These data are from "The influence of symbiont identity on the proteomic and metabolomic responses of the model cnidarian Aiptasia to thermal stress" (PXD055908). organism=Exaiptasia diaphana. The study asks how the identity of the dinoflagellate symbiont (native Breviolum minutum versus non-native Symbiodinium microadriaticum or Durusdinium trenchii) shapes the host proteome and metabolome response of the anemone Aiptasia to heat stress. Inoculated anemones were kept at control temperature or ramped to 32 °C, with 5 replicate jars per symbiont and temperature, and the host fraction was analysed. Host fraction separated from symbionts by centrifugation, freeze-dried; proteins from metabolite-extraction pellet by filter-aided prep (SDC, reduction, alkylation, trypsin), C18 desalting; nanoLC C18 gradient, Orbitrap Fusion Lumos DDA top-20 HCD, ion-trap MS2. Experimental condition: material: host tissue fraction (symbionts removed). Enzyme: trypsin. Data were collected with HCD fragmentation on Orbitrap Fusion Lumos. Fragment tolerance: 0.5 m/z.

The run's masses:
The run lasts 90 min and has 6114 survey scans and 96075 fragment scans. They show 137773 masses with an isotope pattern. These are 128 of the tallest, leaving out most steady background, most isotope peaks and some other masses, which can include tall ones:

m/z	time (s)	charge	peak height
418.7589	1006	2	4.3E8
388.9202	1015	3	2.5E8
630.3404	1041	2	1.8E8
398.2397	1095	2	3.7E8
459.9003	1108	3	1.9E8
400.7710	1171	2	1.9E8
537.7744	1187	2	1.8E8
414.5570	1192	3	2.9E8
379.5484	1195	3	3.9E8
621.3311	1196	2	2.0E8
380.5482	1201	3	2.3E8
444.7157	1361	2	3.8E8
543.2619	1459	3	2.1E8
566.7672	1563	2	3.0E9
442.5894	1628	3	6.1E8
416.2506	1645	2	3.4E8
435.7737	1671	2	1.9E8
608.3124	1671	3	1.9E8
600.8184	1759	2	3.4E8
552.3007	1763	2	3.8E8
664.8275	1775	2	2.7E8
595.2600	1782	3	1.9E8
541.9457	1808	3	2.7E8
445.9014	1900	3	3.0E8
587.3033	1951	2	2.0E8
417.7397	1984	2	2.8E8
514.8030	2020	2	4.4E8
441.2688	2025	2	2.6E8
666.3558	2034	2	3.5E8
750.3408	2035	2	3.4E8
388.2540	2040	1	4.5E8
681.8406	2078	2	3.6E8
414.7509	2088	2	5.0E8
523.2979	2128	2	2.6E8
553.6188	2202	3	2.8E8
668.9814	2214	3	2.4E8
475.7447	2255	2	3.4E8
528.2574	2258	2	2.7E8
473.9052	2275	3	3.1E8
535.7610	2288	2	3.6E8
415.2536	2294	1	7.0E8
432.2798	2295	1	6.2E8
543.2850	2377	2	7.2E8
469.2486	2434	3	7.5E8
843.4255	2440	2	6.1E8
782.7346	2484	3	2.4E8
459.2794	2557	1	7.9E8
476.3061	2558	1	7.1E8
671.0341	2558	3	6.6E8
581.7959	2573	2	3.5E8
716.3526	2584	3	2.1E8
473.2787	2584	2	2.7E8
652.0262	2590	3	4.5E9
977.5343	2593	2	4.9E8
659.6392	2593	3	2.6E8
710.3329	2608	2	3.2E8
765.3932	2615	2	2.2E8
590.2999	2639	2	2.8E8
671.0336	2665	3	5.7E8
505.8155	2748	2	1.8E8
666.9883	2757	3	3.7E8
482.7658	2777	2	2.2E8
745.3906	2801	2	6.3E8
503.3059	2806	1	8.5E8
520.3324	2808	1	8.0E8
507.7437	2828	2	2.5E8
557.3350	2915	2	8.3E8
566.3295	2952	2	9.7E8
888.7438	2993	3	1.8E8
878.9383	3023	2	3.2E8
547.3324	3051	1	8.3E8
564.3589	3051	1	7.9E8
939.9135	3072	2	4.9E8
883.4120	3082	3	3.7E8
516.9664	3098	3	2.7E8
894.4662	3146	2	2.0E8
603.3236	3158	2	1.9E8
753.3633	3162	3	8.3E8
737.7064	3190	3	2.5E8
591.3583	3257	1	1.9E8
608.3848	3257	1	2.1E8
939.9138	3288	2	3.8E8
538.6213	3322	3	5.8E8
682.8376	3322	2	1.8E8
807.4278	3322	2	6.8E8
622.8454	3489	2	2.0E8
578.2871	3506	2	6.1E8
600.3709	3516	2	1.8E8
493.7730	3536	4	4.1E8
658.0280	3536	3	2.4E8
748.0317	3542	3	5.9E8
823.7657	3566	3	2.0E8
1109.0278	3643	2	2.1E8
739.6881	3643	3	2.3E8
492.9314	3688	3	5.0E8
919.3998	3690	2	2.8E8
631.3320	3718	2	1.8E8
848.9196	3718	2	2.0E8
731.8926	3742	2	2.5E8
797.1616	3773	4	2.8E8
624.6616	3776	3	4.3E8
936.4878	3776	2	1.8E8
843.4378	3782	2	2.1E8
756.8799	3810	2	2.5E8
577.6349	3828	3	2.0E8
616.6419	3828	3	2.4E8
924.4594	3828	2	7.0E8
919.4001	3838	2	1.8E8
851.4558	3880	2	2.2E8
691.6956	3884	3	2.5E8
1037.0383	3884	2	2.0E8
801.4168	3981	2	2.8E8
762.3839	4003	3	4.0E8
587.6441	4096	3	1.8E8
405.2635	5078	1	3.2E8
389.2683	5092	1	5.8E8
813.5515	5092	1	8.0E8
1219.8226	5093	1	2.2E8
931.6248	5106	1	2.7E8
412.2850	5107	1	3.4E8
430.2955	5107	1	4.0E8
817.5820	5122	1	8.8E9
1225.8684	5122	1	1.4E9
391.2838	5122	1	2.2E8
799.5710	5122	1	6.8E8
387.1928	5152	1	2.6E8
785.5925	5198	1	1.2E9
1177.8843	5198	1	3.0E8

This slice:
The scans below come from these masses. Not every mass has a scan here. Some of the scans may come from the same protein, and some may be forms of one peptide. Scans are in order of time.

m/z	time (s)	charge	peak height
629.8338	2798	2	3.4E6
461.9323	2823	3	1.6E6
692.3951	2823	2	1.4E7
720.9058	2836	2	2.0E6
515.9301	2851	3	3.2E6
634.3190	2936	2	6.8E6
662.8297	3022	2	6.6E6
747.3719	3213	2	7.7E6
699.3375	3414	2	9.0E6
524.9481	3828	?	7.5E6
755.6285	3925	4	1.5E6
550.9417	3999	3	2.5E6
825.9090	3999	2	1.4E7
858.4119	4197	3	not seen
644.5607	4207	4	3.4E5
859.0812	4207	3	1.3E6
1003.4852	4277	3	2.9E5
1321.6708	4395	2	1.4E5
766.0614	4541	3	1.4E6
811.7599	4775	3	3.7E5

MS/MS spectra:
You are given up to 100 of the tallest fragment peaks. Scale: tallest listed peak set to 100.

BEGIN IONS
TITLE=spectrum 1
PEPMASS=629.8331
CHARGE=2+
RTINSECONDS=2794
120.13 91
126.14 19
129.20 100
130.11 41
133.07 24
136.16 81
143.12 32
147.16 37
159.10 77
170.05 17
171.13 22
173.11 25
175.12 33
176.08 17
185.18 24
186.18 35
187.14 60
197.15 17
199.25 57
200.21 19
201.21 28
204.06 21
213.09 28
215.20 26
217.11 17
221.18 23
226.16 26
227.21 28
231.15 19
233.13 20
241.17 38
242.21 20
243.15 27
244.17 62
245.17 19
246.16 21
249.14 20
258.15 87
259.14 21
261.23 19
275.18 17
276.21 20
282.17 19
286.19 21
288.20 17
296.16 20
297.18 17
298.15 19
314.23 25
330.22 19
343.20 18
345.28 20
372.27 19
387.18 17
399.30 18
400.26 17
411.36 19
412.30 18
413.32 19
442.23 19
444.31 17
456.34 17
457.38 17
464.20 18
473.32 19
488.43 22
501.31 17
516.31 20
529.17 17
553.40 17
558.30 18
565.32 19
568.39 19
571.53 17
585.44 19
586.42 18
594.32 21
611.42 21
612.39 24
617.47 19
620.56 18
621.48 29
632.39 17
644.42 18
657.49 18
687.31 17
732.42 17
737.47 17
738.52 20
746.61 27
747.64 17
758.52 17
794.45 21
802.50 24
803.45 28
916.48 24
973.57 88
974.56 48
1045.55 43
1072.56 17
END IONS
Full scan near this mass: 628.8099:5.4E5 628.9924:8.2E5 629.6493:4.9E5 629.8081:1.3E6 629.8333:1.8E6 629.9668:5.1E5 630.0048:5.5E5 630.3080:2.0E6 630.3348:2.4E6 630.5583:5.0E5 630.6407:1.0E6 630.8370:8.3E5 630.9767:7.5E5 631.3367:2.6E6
Matches:
1. WVGGLC[Carbamidomethyl]IGATPK | very high
From: Uncharacterized protein (A0A913XHL2)
Identified fragments: 129.20 y(1)-H2O+, 973.57 y(10)+, 258.15 a(2)+, 244.17 y(2)+, 974.56 y(10)+ isotope, 147.16 y(1)+, 227.21 y(2)-NH3+, 746.61 y(7)+, 226.16 y(2)-H2O+, 916.48 y(9)+, 286.19 b(2)+, 345.28 y(3)+, 372.27 a(4)+, 473.32 y(5)+, 399.30 y(4)-NH3+, 343.20 b(3)+, 1072.56 y(11)+

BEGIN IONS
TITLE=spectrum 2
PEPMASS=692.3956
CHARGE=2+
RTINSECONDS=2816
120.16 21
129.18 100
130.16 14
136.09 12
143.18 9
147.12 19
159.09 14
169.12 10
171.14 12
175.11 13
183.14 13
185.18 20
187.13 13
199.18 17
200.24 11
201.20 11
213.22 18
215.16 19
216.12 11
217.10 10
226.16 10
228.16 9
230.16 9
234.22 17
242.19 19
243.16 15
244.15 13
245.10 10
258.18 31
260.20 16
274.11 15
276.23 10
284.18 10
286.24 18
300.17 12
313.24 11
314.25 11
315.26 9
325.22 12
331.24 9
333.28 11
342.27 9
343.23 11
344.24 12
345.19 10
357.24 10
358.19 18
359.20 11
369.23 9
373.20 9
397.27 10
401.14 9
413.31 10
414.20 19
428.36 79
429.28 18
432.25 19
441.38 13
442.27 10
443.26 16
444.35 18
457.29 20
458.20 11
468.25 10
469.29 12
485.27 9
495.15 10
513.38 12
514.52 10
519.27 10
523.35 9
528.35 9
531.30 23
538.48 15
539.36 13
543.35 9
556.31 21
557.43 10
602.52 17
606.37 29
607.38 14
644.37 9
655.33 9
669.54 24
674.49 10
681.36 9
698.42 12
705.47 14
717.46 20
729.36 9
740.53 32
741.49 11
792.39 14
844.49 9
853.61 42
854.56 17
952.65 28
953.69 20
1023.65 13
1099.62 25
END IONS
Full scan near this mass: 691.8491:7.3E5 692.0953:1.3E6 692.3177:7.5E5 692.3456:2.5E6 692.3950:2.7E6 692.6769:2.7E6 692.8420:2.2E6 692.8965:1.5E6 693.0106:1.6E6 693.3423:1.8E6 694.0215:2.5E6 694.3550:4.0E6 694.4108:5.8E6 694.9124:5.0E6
Matches:
1. GDTSAVIALQPALK | very high
From: Superoxide dismutase (A0A913WR33)
Identified fragments: 129.18 y(1)-H2O+, 428.36 y(4)+, 853.61 y(8)+, 740.53 y(7)+, 952.65 y(9)+, 669.54 y(6)+, 531.30 b(6)+, 556.31 y(5)+, 953.69 y(9)+ isotope, 147.12 y(1)+, 432.25 b(5)+, 414.20 b(5)-H2O+, 242.19 y(2)-H2O+, 429.28 y(4)+ isotope, 854.56 y(8)+ isotope, 260.20 y(2)+, 274.11 b(3)+, 1023.65 y(10)+, 313.24 y(3)-H2O+, 343.23 b(4)-H2O+, 741.49 y(7)+ isotope, 557.43 y(5)+ isotope, 331.24 y(3)+, 644.37 b(7)+

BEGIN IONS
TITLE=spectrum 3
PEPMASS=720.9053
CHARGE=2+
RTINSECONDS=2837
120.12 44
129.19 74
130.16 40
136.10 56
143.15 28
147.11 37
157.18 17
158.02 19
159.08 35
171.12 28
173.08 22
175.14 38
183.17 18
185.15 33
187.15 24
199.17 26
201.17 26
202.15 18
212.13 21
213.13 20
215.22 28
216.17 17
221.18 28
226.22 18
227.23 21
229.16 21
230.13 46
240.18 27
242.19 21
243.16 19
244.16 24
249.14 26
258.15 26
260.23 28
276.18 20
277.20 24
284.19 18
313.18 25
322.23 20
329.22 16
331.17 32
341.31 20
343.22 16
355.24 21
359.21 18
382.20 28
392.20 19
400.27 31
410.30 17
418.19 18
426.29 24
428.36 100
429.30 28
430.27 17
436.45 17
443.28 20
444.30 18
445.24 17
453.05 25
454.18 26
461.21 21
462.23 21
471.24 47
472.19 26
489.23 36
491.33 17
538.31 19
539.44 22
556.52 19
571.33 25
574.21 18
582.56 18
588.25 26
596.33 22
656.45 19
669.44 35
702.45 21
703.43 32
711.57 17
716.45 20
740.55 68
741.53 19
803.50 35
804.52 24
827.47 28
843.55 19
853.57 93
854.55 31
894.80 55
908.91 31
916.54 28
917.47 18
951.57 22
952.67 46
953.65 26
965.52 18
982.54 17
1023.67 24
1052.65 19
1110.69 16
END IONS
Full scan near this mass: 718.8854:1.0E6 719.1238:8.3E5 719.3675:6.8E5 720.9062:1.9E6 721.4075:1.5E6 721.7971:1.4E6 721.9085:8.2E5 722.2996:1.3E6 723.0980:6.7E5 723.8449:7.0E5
Compared with scan 2, this peptide measures about 57.02 Da heavier. The peaks in common include scan 2's y(1)+, y(2)+, y(4)+, y(6)+, y(7)+, y(8)+, y(9)+ and y(10)+. Shifted by that mass: scan 2's b(5)+ to 489.23, b(6)+ to 588.25.
Matches:
1. [Carbamidomethyl]-GDTSAVIALQPALK | moderate
From: Superoxide dismutase (A0A913WR33), if the peptide is right
Identified fragments: 428.36 y(4)+, 853.57 y(8)+, 129.19 y(1)-H2O+, 740.55 y(7)+, 471.24 b(5)-H2O+, 952.67 y(9)+, 230.13 b(2)+, 147.11 y(1)+, 489.23 b(5)+, 669.44 y(6)+, 331.17 b(3)+ or y(3)+, 400.27 b(4)-H2O+, 854.55 y(8)+ isotope, 260.23 y(2)+, 429.30 y(4)+ isotope, 953.65 y(9)+ isotope, 588.25 b(6)+, 313.18 b(3)-H2O+, 1023.67 y(10)+, 242.19 y(2)-H2O+, 461.21 a(5)+, 212.13 b(2)-H2O+, 741.53 y(7)+ isotope, 418.19 b(4)+, 410.30 y(4)-H2O+, 1110.69 y(11)+

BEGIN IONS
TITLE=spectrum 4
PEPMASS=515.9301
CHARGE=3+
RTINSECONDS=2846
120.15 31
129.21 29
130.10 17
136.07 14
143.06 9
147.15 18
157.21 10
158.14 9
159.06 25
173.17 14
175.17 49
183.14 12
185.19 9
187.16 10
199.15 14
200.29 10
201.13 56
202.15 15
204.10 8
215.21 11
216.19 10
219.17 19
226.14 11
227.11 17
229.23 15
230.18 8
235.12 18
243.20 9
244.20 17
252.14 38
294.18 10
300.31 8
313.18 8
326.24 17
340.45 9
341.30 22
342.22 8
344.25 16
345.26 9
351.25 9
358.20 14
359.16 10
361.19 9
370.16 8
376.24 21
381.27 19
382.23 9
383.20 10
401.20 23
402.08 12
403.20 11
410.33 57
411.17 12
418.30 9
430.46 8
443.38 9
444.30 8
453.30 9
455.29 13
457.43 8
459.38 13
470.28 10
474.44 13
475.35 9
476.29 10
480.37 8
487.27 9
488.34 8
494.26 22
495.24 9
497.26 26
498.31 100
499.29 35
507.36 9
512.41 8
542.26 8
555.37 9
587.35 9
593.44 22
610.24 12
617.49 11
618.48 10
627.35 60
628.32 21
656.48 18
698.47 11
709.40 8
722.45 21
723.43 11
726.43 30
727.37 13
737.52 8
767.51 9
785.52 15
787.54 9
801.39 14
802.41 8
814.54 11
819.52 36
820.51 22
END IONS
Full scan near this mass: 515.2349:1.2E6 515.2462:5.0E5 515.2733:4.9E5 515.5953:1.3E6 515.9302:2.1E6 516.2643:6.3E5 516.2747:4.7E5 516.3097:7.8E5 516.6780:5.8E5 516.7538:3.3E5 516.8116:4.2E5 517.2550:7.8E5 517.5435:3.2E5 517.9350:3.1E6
Matches:
1. NHPYDVPEVISFK via the M+1 peak | very high
From: Uncharacterized protein (A0A913WQP6)
Identified fragments: 627.35 b(5)+, 410.33 y(7)++, 175.17 b(3)++, 252.14 b(2)+, 819.52 y(7)+, 120.15 F immonium, 726.43 b(6)+, 494.26 y(4)+ or b(4)-H2O+, 593.44 y(5)+, 820.51 y(7)+ isotope, 722.45 y(6)+, 628.32 b(5)+ isotope, 381.27 y(3)+, 235.12 b(2)-NH3+, 147.15 y(1)+, 136.07 Y immonium, 727.37 b(6)+ isotope, 610.24 b(5)-NH3+, 723.43 y(6)+ isotope, 294.18 y(2)+, 512.41 b(4)+

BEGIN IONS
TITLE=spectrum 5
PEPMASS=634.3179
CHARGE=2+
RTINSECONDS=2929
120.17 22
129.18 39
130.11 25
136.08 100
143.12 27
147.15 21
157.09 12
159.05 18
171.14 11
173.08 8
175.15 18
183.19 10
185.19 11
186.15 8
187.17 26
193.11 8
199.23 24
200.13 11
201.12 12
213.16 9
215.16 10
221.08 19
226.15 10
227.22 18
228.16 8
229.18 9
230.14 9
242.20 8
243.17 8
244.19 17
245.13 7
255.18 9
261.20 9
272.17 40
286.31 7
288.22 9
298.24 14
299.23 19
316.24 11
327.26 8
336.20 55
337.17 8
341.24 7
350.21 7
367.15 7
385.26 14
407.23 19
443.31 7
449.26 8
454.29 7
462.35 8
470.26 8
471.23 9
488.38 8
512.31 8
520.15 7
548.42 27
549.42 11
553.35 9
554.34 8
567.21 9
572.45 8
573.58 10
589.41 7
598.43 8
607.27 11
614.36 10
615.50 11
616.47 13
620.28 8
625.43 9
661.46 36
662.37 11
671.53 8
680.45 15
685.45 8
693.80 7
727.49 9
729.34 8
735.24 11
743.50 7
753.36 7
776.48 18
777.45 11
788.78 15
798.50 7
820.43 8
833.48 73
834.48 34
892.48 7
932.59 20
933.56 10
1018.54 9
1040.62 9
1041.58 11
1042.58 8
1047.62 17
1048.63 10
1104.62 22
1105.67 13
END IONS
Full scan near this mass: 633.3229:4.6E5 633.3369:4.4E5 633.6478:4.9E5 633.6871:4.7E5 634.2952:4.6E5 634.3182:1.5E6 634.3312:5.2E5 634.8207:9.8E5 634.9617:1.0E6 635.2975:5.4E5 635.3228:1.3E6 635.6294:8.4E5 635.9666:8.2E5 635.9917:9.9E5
Matches:
1. YGDVGDIYIPR | very high
From: RRM domain-containing protein (A0A913XA58)
Identified fragments: 833.48 y(7)+, 336.20 b(3)+, 272.17 y(2)+, 661.46 y(5)+, 834.48 y(7)+ isotope, 548.42 y(4)+, 1104.62 y(10)+, 932.59 y(8)+, 407.23 a(4)+, 221.08 b(2)+, 175.15 y(1)+, 776.48 y(6)+, 1047.62 y(9)+, 385.26 y(3)+, 1105.67 y(10)+ isotope, 549.42 y(4)+ isotope, 607.27 b(6)+, 662.37 y(5)+ isotope, 777.45 y(6)+ isotope, 933.56 y(8)+ isotope, 1048.63 y(9)+ isotope, 255.18 y(2)-NH3+, 625.43 precursor-H2O++, 193.11 a(2)+, 589.41 b(6)-H2O+

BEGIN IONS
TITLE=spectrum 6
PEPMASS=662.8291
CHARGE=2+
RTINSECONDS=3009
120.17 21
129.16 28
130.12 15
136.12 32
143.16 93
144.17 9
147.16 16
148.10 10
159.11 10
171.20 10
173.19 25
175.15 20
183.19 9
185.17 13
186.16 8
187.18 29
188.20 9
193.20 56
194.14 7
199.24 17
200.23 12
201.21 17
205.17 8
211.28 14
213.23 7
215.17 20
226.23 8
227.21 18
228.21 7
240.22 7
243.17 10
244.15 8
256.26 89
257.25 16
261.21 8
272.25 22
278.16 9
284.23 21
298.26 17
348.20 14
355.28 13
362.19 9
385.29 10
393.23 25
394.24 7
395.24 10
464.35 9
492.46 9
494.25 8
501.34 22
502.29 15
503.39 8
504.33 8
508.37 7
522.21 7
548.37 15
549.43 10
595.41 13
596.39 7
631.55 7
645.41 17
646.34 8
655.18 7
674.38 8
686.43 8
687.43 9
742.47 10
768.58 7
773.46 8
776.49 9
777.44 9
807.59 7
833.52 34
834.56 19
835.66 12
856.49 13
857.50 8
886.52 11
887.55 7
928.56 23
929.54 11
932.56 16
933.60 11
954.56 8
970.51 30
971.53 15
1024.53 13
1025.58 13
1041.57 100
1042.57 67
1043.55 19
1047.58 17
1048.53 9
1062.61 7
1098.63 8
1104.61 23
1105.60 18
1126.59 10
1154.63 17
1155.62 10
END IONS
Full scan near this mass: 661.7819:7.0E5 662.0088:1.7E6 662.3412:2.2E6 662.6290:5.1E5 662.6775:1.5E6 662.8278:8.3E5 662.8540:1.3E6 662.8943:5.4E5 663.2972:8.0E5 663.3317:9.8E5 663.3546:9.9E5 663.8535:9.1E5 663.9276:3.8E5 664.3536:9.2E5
Matches: no peptide assigned

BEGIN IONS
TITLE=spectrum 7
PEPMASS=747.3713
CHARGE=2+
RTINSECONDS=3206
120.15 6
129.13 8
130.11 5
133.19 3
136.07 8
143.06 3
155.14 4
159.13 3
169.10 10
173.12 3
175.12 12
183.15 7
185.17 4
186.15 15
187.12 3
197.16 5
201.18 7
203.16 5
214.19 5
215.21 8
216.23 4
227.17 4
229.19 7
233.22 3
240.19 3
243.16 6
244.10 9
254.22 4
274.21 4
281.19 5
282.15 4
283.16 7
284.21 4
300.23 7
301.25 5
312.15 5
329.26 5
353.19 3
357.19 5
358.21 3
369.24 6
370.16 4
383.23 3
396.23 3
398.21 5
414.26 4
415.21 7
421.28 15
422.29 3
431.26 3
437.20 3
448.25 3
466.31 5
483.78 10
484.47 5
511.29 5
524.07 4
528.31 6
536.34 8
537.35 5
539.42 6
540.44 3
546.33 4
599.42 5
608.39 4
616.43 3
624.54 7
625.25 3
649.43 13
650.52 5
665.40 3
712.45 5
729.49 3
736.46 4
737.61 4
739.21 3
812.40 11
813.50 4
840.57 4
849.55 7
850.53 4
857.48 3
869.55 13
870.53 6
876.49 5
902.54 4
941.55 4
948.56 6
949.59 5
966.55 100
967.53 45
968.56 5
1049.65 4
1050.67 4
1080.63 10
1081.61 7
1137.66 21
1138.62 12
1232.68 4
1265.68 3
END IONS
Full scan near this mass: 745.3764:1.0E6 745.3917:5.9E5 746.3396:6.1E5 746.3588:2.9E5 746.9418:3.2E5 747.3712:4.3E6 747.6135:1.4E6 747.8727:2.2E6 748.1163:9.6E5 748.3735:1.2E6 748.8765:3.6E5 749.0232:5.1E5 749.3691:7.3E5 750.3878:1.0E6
Matches:
1. IDQGNPGYLDFVR | very high
From: Uncharacterized protein (A0A913WQP6)
Identified fragments: 966.55 y(8)+, 967.53 y(8)+ isotope, 1137.66 y(10)+, 421.28 y(3)+, 869.55 y(7)+, 649.43 y(5)+, 175.12 y(1)+, 1138.62 y(10)+ isotope, 812.40 y(6)+, 1080.63 y(9)+, 483.78 y(8)++, 136.07 Y immonium, 536.34 y(4)+, 1081.61 y(9)+ isotope, 201.18 a(2)+, 229.19 b(2)+, 120.15 F immonium, 948.56 y(8)-H2O+, 528.31 b(5)+, 870.53 y(7)+ isotope, 329.26 a(3)+, 511.29 b(5)-NH3+, 357.19 b(3)+, 650.52 y(5)+ isotope, 608.39 b(6)-NH3+, 274.21 y(2)+, 813.50 y(6)+ isotope, 414.26 b(4)+, 941.55 b(9)-NH3+, 665.40 b(7)-NH3+, 396.23 b(4)-H2O+, 422.29 y(3)+ isotope, 1265.68 y(11)+

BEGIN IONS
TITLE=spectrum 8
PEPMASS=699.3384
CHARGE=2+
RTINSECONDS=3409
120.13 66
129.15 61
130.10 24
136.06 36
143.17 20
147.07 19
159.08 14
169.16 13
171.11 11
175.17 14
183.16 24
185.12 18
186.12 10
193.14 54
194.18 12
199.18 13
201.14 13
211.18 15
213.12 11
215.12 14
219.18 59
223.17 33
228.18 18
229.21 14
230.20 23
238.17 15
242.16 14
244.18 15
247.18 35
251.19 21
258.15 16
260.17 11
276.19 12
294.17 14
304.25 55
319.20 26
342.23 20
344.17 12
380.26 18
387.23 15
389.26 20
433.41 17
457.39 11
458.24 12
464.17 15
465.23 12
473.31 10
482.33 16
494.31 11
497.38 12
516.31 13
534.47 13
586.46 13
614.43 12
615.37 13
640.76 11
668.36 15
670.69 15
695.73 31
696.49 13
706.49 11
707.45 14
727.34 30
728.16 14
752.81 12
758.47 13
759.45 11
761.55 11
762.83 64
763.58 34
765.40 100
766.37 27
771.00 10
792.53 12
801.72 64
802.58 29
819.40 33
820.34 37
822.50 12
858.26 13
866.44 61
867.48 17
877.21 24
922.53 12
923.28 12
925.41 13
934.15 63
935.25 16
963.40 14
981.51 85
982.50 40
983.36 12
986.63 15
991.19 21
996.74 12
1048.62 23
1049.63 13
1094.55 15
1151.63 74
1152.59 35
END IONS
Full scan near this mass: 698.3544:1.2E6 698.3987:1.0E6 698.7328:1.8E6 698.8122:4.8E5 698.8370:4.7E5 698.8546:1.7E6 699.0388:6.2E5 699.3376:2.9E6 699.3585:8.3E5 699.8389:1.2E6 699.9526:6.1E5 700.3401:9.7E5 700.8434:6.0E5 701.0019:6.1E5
Matches:
1. VFGIDTPSFDSGR | very high
From: HTH LytTR-type domain-containing protein (A0A913XFJ1)
Identified fragments: 765.40 y(7)+, 981.51 y(9)+, 1151.63 y(11)+, 120.13 F immonium, 866.44 y(8)+, 219.18 a(2)+, 304.25 b(3)+, 982.50 y(9)+ isotope, 247.18 b(2)+, 1152.59 y(11)+ isotope, 766.37 y(7)+ isotope, 319.20 y(3)+, 389.26 a(4)+, 867.48 y(8)+ isotope, 668.36 y(6)+, 1094.55 y(10)+, 215.12 y(2)-NH3+, 175.17 y(1)+, 615.37 b(6)-H2O+, 276.19 a(3)+

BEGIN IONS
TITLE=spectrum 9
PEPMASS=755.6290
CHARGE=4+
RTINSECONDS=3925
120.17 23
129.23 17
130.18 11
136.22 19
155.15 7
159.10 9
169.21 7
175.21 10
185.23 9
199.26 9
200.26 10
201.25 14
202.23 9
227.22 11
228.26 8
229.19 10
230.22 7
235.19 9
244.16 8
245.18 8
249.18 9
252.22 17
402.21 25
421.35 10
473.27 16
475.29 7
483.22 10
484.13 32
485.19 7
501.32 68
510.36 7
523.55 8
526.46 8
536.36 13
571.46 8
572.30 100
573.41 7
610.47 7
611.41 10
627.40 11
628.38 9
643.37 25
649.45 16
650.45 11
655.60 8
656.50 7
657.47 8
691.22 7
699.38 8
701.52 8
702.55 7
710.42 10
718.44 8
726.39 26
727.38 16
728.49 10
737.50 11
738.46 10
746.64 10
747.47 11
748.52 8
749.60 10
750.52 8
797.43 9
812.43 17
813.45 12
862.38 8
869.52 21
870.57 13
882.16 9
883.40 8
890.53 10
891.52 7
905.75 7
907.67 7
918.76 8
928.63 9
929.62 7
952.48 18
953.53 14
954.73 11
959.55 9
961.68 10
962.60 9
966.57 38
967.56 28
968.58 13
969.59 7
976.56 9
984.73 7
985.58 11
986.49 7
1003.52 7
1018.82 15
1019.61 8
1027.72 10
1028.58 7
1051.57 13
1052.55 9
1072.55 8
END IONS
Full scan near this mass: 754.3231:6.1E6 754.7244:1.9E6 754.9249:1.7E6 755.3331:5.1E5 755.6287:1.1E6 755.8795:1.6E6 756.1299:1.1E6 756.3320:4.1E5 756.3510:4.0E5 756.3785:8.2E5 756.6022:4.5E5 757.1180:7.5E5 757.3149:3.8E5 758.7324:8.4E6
Compared with scan 7, the neutral mass is about 1525.76 Da heavier. Shared peaks include that scan's y(1)+, y(3)+, y(4)+, y(5)+, y(6)+, y(7)+, y(8)+ and y(8)++.
Matches:
1. NHPYDVPEVISFKIDQGNPGYLDFVR | very high
From: Uncharacterized protein (A0A913WQP6)
Identified fragments: 966.57 y(8)+, 484.13 y(8)++, 967.56 y(8)+ isotope, 726.39 b(6)+, 120.17 F immonium, 869.52 y(7)+, 136.22 Y immonium, 952.48 b(8)+, 812.43 y(6)+, 252.22 b(2)+, 649.45 y(5)+, 953.53 b(8)+ isotope, 536.36 y(4)+, 870.57 y(7)+ isotope, 1051.57 b(9)+, 747.47 y(13)++, 627.40 b(5)+, 175.21 y(1)+, 1027.72 b(18)++, 961.68 b(17)-H2O++, 421.35 y(3)+, 235.19 b(2)-NH3+, 1052.55 b(9)+ isotope, 928.63 y(16)++, 526.46 b(9)++

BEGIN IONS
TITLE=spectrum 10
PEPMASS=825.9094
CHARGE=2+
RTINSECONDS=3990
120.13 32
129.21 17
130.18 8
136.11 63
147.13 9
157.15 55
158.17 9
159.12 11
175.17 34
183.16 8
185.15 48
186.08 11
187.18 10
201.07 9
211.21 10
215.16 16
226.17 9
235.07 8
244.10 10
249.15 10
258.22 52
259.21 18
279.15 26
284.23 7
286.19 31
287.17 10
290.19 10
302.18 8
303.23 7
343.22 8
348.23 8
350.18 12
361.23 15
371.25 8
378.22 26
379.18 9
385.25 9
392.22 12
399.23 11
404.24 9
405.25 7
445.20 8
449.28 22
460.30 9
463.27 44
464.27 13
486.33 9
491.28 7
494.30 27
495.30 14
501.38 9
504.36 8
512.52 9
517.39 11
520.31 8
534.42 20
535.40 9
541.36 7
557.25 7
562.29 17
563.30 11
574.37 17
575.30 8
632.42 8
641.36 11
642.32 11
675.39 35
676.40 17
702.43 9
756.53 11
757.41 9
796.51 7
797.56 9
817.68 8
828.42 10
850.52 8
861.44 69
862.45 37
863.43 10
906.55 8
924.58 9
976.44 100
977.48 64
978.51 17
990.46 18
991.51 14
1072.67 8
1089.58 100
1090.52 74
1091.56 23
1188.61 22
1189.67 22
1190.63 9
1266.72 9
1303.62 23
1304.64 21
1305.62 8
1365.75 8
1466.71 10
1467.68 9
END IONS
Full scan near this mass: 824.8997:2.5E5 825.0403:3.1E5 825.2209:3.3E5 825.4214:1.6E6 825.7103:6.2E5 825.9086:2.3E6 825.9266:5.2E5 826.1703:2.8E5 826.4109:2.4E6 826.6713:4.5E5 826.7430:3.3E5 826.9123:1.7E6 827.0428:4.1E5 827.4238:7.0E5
Matches:
1. AIYDVIDWTNVADR | very high
From: Superoxide dismutase (A0A913WR33)
Identified fragments: 976.44 y(8)+, 1089.58 y(9)+, 1090.52 y(9)+ isotope, 861.44 y(7)+, 977.48 y(8)+ isotope, 136.11 Y immonium, 157.15 a(2)+ or y(1)-H2O+, 185.15 b(2)+, 463.27 b(4)+, 862.45 y(7)+ isotope, 675.39 y(6)+ or b(6)+, 175.17 y(1)+, 1303.62 y(11)+, 1188.61 y(10)+, 1304.64 y(11)+ isotope, 562.29 b(5)+, 574.37 y(5)+, 361.23 y(3)+, 464.27 b(4)+ isotope, 159.12 W immonium, 1466.71 y(12)+, 290.19 y(2)+, 460.30 y(4)+, 1467.68 y(12)+ isotope, 445.20 b(4)-H2O+, 343.22 y(3)-H2O+, 1072.67 y(9)-NH3+, 348.23 b(3)+, 575.30 y(5)+ isotope, 557.25 y(5)-NH3+

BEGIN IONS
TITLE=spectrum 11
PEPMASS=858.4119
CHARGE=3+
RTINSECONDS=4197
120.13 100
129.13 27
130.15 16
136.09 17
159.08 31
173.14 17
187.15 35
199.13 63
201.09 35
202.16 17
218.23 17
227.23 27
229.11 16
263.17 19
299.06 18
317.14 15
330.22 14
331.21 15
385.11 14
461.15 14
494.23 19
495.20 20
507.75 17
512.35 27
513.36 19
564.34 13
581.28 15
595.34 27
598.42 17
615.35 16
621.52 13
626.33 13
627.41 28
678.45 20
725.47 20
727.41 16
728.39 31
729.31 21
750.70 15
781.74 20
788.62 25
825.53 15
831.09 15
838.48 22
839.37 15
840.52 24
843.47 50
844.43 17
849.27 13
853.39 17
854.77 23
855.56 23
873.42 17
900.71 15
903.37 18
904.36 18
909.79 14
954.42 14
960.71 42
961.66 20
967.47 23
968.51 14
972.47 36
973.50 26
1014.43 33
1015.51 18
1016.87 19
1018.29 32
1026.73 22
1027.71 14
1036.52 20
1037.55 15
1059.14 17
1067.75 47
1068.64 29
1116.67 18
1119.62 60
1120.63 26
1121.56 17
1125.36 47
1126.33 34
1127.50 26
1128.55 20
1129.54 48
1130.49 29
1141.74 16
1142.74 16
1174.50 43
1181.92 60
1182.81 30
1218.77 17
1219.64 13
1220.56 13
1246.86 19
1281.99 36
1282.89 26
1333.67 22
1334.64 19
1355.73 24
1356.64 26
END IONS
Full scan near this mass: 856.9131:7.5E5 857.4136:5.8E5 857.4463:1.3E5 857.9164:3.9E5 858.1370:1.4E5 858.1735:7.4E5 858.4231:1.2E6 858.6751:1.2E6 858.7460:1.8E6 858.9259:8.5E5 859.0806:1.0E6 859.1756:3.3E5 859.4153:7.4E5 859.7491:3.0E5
Matches:
1. ILDERPENC[Carbamidomethyl]IDVFEDFSYLAK | very high
From: Radial spokehead-like protein (A0A913X249)
Identified fragments: 120.13 F immonium, 199.13 a(2)+, 1119.62 y(9)+, 843.47 y(7)+, 1174.50 y(19)++, 972.47 y(8)+, 728.39 y(6)+, 627.41 b(5)+, 227.23 b(2)+, 129.13 y(1)-H2O+, 1120.63 y(9)+ isotope, 973.50 y(8)+ isotope, 1355.73 b(11)+, 967.47 b(8)+, 1333.67 y(11)+, 678.45 b(11)++, 1334.64 y(11)+ isotope, 494.23 y(4)+, 1116.67 y(18)++, 853.39 b(7)+, 136.09 Y immonium, 844.43 y(7)+ isotope, 1218.77 y(10)+, 218.23 y(2)+, 331.21 y(3)+, 825.53 a(7)+ or y(7)-H2O+, 581.28 y(5)+, 968.51 b(8)+ isotope, 1219.64 y(10)+ isotope, 564.34 y(5)-NH3+ or b(9)++

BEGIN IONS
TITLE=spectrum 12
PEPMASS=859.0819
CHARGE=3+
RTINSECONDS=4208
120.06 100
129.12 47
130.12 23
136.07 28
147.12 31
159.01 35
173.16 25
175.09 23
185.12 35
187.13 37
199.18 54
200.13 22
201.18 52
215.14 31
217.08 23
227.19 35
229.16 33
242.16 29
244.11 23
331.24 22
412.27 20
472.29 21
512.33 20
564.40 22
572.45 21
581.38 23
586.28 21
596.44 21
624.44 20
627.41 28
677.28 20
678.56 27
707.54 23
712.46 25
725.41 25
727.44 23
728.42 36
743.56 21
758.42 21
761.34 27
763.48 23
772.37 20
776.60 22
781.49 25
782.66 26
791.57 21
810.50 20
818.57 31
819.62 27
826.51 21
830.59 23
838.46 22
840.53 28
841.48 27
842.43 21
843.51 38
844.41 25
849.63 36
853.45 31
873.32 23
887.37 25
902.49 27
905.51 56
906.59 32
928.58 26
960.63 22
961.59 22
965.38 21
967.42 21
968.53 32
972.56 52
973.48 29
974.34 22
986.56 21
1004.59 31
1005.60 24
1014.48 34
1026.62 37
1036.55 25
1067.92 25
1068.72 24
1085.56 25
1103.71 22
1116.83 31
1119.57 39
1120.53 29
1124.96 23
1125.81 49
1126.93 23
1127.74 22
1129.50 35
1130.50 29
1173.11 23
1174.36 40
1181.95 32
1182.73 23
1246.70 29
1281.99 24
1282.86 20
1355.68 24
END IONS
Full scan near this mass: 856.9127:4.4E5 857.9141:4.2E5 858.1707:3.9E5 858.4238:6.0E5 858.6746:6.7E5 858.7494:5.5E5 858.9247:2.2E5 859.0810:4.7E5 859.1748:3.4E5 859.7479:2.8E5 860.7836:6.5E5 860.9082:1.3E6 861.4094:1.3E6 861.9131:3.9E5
Matches:
1. ILDERPENC[Carbamidomethyl]IDVFEDFSYLAK via the M+2 peak | very high
From: Radial spokehead-like protein (A0A913X249)
Identified fragments: 120.06 F immonium, 199.18 a(2)+, 972.56 y(8)+, 201.18 y(2)-NH3+, 129.12 y(1)-H2O+, 1174.36 y(19)++, 1119.57 y(9)+, 843.51 y(7)+, 728.42 y(6)+, 227.19 b(2)+, 1116.83 y(18)++, 853.45 b(7)+, 147.12 y(1)+, 973.48 y(8)+ isotope, 1120.53 y(9)+ isotope, 136.07 Y immonium, 627.41 b(5)+, 678.56 b(11)++, 844.41 y(7)+ isotope, 1355.68 b(11)+, 581.38 y(5)+, 564.40 b(9)++ or y(5)-NH3+, 331.24 y(3)+, 967.42 b(8)+

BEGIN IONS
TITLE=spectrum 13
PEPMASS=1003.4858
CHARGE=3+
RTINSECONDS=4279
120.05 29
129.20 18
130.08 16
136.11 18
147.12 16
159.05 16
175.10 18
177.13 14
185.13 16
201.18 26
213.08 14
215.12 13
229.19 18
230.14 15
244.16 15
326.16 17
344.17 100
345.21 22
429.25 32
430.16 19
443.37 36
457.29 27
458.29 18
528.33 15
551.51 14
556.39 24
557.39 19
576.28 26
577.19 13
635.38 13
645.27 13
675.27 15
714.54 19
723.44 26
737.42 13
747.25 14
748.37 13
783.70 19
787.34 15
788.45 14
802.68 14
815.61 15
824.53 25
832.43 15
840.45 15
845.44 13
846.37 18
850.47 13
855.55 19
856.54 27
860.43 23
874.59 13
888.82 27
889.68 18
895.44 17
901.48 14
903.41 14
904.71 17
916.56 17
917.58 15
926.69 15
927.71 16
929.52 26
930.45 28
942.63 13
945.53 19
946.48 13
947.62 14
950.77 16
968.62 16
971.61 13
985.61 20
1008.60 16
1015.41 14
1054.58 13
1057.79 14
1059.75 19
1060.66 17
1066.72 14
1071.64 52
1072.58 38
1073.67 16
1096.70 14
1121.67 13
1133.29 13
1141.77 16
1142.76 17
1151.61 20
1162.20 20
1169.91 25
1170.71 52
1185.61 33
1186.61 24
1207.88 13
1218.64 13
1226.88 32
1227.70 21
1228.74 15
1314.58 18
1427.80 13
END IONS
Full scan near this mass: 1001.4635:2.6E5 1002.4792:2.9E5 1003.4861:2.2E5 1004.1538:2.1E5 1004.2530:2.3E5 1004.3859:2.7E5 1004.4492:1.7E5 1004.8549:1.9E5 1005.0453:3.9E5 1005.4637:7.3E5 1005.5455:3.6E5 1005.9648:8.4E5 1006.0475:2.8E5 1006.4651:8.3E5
Matches:
1. IDDIVLGYDNLEGYLENPNHFGSTVGR via the M+1 peak | very high
From: Aldose 1-epimerase (A0A913XT92)
Identified fragments: 344.17 b(3)+, 1071.64 y(10)+, 1072.58 y(10)+ isotope, 1185.61 y(11)+, 429.25 a(4)+, 1226.88 y(22)++, 120.05 F immonium, 457.29 b(4)+, 888.82 y(16)++ or y(24)+++, 576.28 y(6)+, 201.18 a(2)+, 723.44 y(7)+, 824.53 y(15)++, 1186.61 y(11)+ isotope, 556.39 b(5)+, 860.43 y(8)+, 945.53 y(17)++, 714.54 y(13)++, 1314.58 y(12)+, 175.10 y(1)+, 136.11 Y immonium, 229.19 b(2)+, 326.16 b(3)-H2O+, 1141.77 y(20)++, 528.33 a(5)+, 1427.80 y(13)+, 1054.58 y(10)-NH3+, 215.12 y(2)-NH3+

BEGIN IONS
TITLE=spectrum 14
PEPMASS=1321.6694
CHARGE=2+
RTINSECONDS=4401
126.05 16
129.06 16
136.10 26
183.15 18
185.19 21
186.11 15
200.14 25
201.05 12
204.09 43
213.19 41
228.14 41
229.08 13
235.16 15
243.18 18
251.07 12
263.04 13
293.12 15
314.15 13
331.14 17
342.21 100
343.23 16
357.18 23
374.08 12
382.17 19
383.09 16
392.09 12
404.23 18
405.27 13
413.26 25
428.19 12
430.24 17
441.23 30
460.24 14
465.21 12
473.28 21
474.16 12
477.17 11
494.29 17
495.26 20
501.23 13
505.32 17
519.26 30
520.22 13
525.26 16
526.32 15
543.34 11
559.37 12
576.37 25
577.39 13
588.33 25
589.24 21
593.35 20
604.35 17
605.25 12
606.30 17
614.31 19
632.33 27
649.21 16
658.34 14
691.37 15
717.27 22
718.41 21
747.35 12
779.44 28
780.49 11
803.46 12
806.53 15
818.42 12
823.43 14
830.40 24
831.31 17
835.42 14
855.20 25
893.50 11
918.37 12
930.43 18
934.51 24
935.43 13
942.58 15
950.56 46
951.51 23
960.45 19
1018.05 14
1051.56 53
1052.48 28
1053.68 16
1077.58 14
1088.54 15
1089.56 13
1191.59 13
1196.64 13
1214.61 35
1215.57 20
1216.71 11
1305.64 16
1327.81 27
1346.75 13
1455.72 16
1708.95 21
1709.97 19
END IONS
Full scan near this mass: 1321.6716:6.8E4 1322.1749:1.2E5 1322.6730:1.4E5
Matches:
1. VLEVYSDQPGVQLYTGNFLDSIGK | very high
From: Aldose 1-epimerase (A0A913XT92)
Identified fragments: 342.21 b(3)+, 1051.56 y(10)+, 950.56 y(9)+, 204.09 y(2)+, 213.19 b(2)+, 1214.61 y(11)+, 441.23 b(4)+, 519.26 y(5)+, 1052.48 y(10)+ isotope, 779.44 y(7)+, 1327.81 y(12)+, 632.33 y(6)+, 136.10 Y immonium, 576.37 a(5)+, 855.20 y(16)++, 413.26 a(4)+, 934.51 b(8)+, 951.51 y(9)+ isotope, 1708.95 y(16)+, 185.19 a(2)+, 1215.57 y(11)+ isotope, 1709.97 y(16)+ isotope, 614.31 y(6)-H2O+, 404.23 y(4)+, 604.35 b(5)+, 1455.72 y(13)+, 129.06 y(1)-H2O+, 691.37 b(6)+, 1088.54 b(10)+, 806.53 b(7)+ or y(15)++, 501.23 y(5)-H2O+, 520.22 y(5)+ isotope, 1196.64 y(11)-H2O+, 314.15 a(3)+, 1089.56 b(10)+ isotope, 935.43 b(8)+ isotope, 780.49 y(7)+ isotope, 893.50 y(8)+

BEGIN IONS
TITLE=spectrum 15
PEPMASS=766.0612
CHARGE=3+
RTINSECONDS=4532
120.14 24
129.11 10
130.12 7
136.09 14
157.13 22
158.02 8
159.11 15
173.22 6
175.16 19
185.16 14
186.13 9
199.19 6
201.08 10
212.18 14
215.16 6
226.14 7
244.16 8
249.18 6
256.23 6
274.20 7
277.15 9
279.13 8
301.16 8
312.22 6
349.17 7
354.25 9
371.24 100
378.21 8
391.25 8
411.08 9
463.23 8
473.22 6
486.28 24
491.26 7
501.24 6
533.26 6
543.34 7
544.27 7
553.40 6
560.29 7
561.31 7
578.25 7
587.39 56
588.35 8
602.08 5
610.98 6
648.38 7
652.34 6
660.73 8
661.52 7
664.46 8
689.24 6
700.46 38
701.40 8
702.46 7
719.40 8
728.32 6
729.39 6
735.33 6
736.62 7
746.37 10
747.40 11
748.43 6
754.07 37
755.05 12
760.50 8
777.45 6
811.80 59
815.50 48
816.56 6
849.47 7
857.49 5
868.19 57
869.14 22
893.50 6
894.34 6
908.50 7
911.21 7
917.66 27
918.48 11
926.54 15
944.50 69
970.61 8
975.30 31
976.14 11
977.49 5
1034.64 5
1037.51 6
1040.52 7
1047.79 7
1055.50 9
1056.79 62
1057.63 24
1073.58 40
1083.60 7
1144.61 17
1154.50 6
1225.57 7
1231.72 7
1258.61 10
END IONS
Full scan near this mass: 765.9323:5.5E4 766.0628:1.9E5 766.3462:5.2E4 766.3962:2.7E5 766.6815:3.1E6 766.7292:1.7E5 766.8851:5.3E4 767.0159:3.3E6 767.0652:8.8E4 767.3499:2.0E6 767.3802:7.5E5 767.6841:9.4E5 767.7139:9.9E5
Against scan 10, this peptide measures about 645.36 Da heavier. Shared peaks include scan 10's b(2)+, b(4)+ and y(1)+.
Matches:
1. AIYDVIDWTNVADRYIAAAR | very high
From: Superoxide dismutase (A0A913WR33)
Identified fragments: 371.24 y(4)-NH3+, 1056.79 y(18)++, 811.80 y(14)++, 868.19 y(15)++, 587.39 b(10)-H2O++, 754.07 y(13)++, 975.30 y(17)++, 917.66 y(16)++, 157.13 a(2)+ or y(1)-H2O+, 175.16 y(1)+, 159.11 W immonium, 185.16 b(2)+, 136.09 Y immonium, 411.08 y(7)++, 463.23 b(4)+, 660.73 y(12)++, 664.46 y(6)+, 501.24 y(5)+, 553.40 y(10)++

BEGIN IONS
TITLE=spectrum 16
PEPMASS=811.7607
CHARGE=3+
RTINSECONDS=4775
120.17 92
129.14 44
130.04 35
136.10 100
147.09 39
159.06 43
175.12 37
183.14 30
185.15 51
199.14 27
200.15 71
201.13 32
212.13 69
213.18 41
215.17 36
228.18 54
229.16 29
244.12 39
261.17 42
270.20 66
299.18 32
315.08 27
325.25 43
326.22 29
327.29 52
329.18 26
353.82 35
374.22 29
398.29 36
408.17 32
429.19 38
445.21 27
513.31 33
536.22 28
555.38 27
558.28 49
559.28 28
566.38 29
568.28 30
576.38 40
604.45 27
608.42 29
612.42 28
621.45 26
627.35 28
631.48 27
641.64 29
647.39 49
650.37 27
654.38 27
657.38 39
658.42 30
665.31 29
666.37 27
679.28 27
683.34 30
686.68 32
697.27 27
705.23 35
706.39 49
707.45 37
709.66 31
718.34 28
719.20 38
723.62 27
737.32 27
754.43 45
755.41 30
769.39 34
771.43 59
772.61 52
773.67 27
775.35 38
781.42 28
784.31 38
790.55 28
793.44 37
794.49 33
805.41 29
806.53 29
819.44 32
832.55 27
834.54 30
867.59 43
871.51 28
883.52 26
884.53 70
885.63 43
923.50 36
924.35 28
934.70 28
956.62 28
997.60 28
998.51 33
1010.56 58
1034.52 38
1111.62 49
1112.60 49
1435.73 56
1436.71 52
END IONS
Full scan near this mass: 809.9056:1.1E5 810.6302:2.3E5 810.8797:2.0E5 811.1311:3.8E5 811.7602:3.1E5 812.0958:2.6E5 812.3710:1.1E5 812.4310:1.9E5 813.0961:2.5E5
Matches:
1. NLVAC[Carbamidomethyl]VNIIPNITSIYAWENK via the M+1 peak | very high
From: Uncharacterized protein (A0A913WQP6)
Identified fragments: 136.10 Y immonium, 200.15 a(2)+, 884.53 b(8)+, 771.43 b(7)+, 1010.56 y(8)+, 1435.73 y(12)+, 228.18 b(2)+, 1436.71 y(12)+ isotope, 327.29 b(3)+, 647.39 y(5)+, 1111.62 y(9)+, 558.28 b(5)+, 129.14 y(1)-H2O+, 885.63 b(8)+ isotope, 159.06 W immonium, 261.17 y(2)+, 576.38 y(4)+, 147.09 y(1)+, 657.38 b(6)+, 775.35 y(13)++, 398.29 b(4)+, 923.50 y(7)+, 299.18 a(3)+, 718.34 y(12)++, 997.60 b(9)+, 329.18 b(6)++

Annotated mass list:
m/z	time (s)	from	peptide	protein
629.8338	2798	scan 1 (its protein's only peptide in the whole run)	WVGGLC[Carbamidomethyl]IGATPK	Uncharacterized protein (A0A913XHL2) (rests on one peptide)
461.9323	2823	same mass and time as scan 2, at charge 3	GDTSAVIALQPALK	Superoxide dismutase (A0A913WR33)
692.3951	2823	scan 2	GDTSAVIALQPALK	Superoxide dismutase (A0A913WR33)
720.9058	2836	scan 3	[Carbamidomethyl]-GDTSAVIALQPALK (uncertain)	Superoxide dismutase (A0A913WR33), if the peptide is right
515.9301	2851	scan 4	NHPYDVPEVISFK via the M+1 peak	Uncharacterized protein (A0A913WQP6)
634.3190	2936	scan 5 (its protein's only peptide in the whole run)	YGDVGDIYIPR	RRM domain-containing protein (A0A913XA58) (rests on one peptide)
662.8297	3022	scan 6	unknown	-
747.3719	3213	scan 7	IDQGNPGYLDFVR	Uncharacterized protein (A0A913WQP6)
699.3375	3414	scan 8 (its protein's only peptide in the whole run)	VFGIDTPSFDSGR	HTH LytTR-type domain-containing protein (A0A913XFJ1) (rests on one peptide)
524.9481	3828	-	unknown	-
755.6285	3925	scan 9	NHPYDVPEVISFKIDQGNPGYLDFVR	Uncharacterized protein (A0A913WQP6)
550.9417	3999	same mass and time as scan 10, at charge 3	AIYDVIDWTNVADR	Superoxide dismutase (A0A913WR33)
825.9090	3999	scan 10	AIYDVIDWTNVADR	Superoxide dismutase (A0A913WR33)
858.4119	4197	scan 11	ILDERPENC[Carbamidomethyl]IDVFEDFSYLAK	Radial spokehead-like protein (A0A913X249)
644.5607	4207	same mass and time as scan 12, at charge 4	ILDERPENC[Carbamidomethyl]IDVFEDFSYLAK via the M+2 peak	Radial spokehead-like protein (A0A913X249)
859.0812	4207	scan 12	ILDERPENC[Carbamidomethyl]IDVFEDFSYLAK via the M+2 peak	Radial spokehead-like protein (A0A913X249)
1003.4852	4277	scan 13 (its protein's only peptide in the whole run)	IDDIVLGYDNLEGYLENPNHFGSTVGR via the M+1 peak	Aldose 1-epimerase (A0A913XT92) (rests on one peptide)
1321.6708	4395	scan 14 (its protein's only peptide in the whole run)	VLEVYSDQPGVQLYTGNFLDSIGK	Aldose 1-epimerase (A0A913XT92) (rests on one peptide)
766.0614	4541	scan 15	AIYDVIDWTNVADRYIAAAR	Superoxide dismutase (A0A913WR33)
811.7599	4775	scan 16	NLVAC[Carbamidomethyl]VNIIPNITSIYAWENK via the M+1 peak	Uncharacterized protein (A0A913WQP6)

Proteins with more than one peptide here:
- Scans 2, 10 and 15: 3 peptides of Superoxide dismutase (A0A913WR33). These scans cover residues 78-91 and 205-224 of its 224 residues. Scan 3 may belong here too.
- Scans 4, 7, 9 and 16: 4 peptides of Uncharacterized protein (A0A913WQP6). These scans cover residues 61-81 and 109-134 of its 146 residues.
- Scans 13 and 14: 2 peptides of Aldose 1-epimerase (A0A913XT92). These scans cover residues 52-78 and 270-293 of its 353 residues.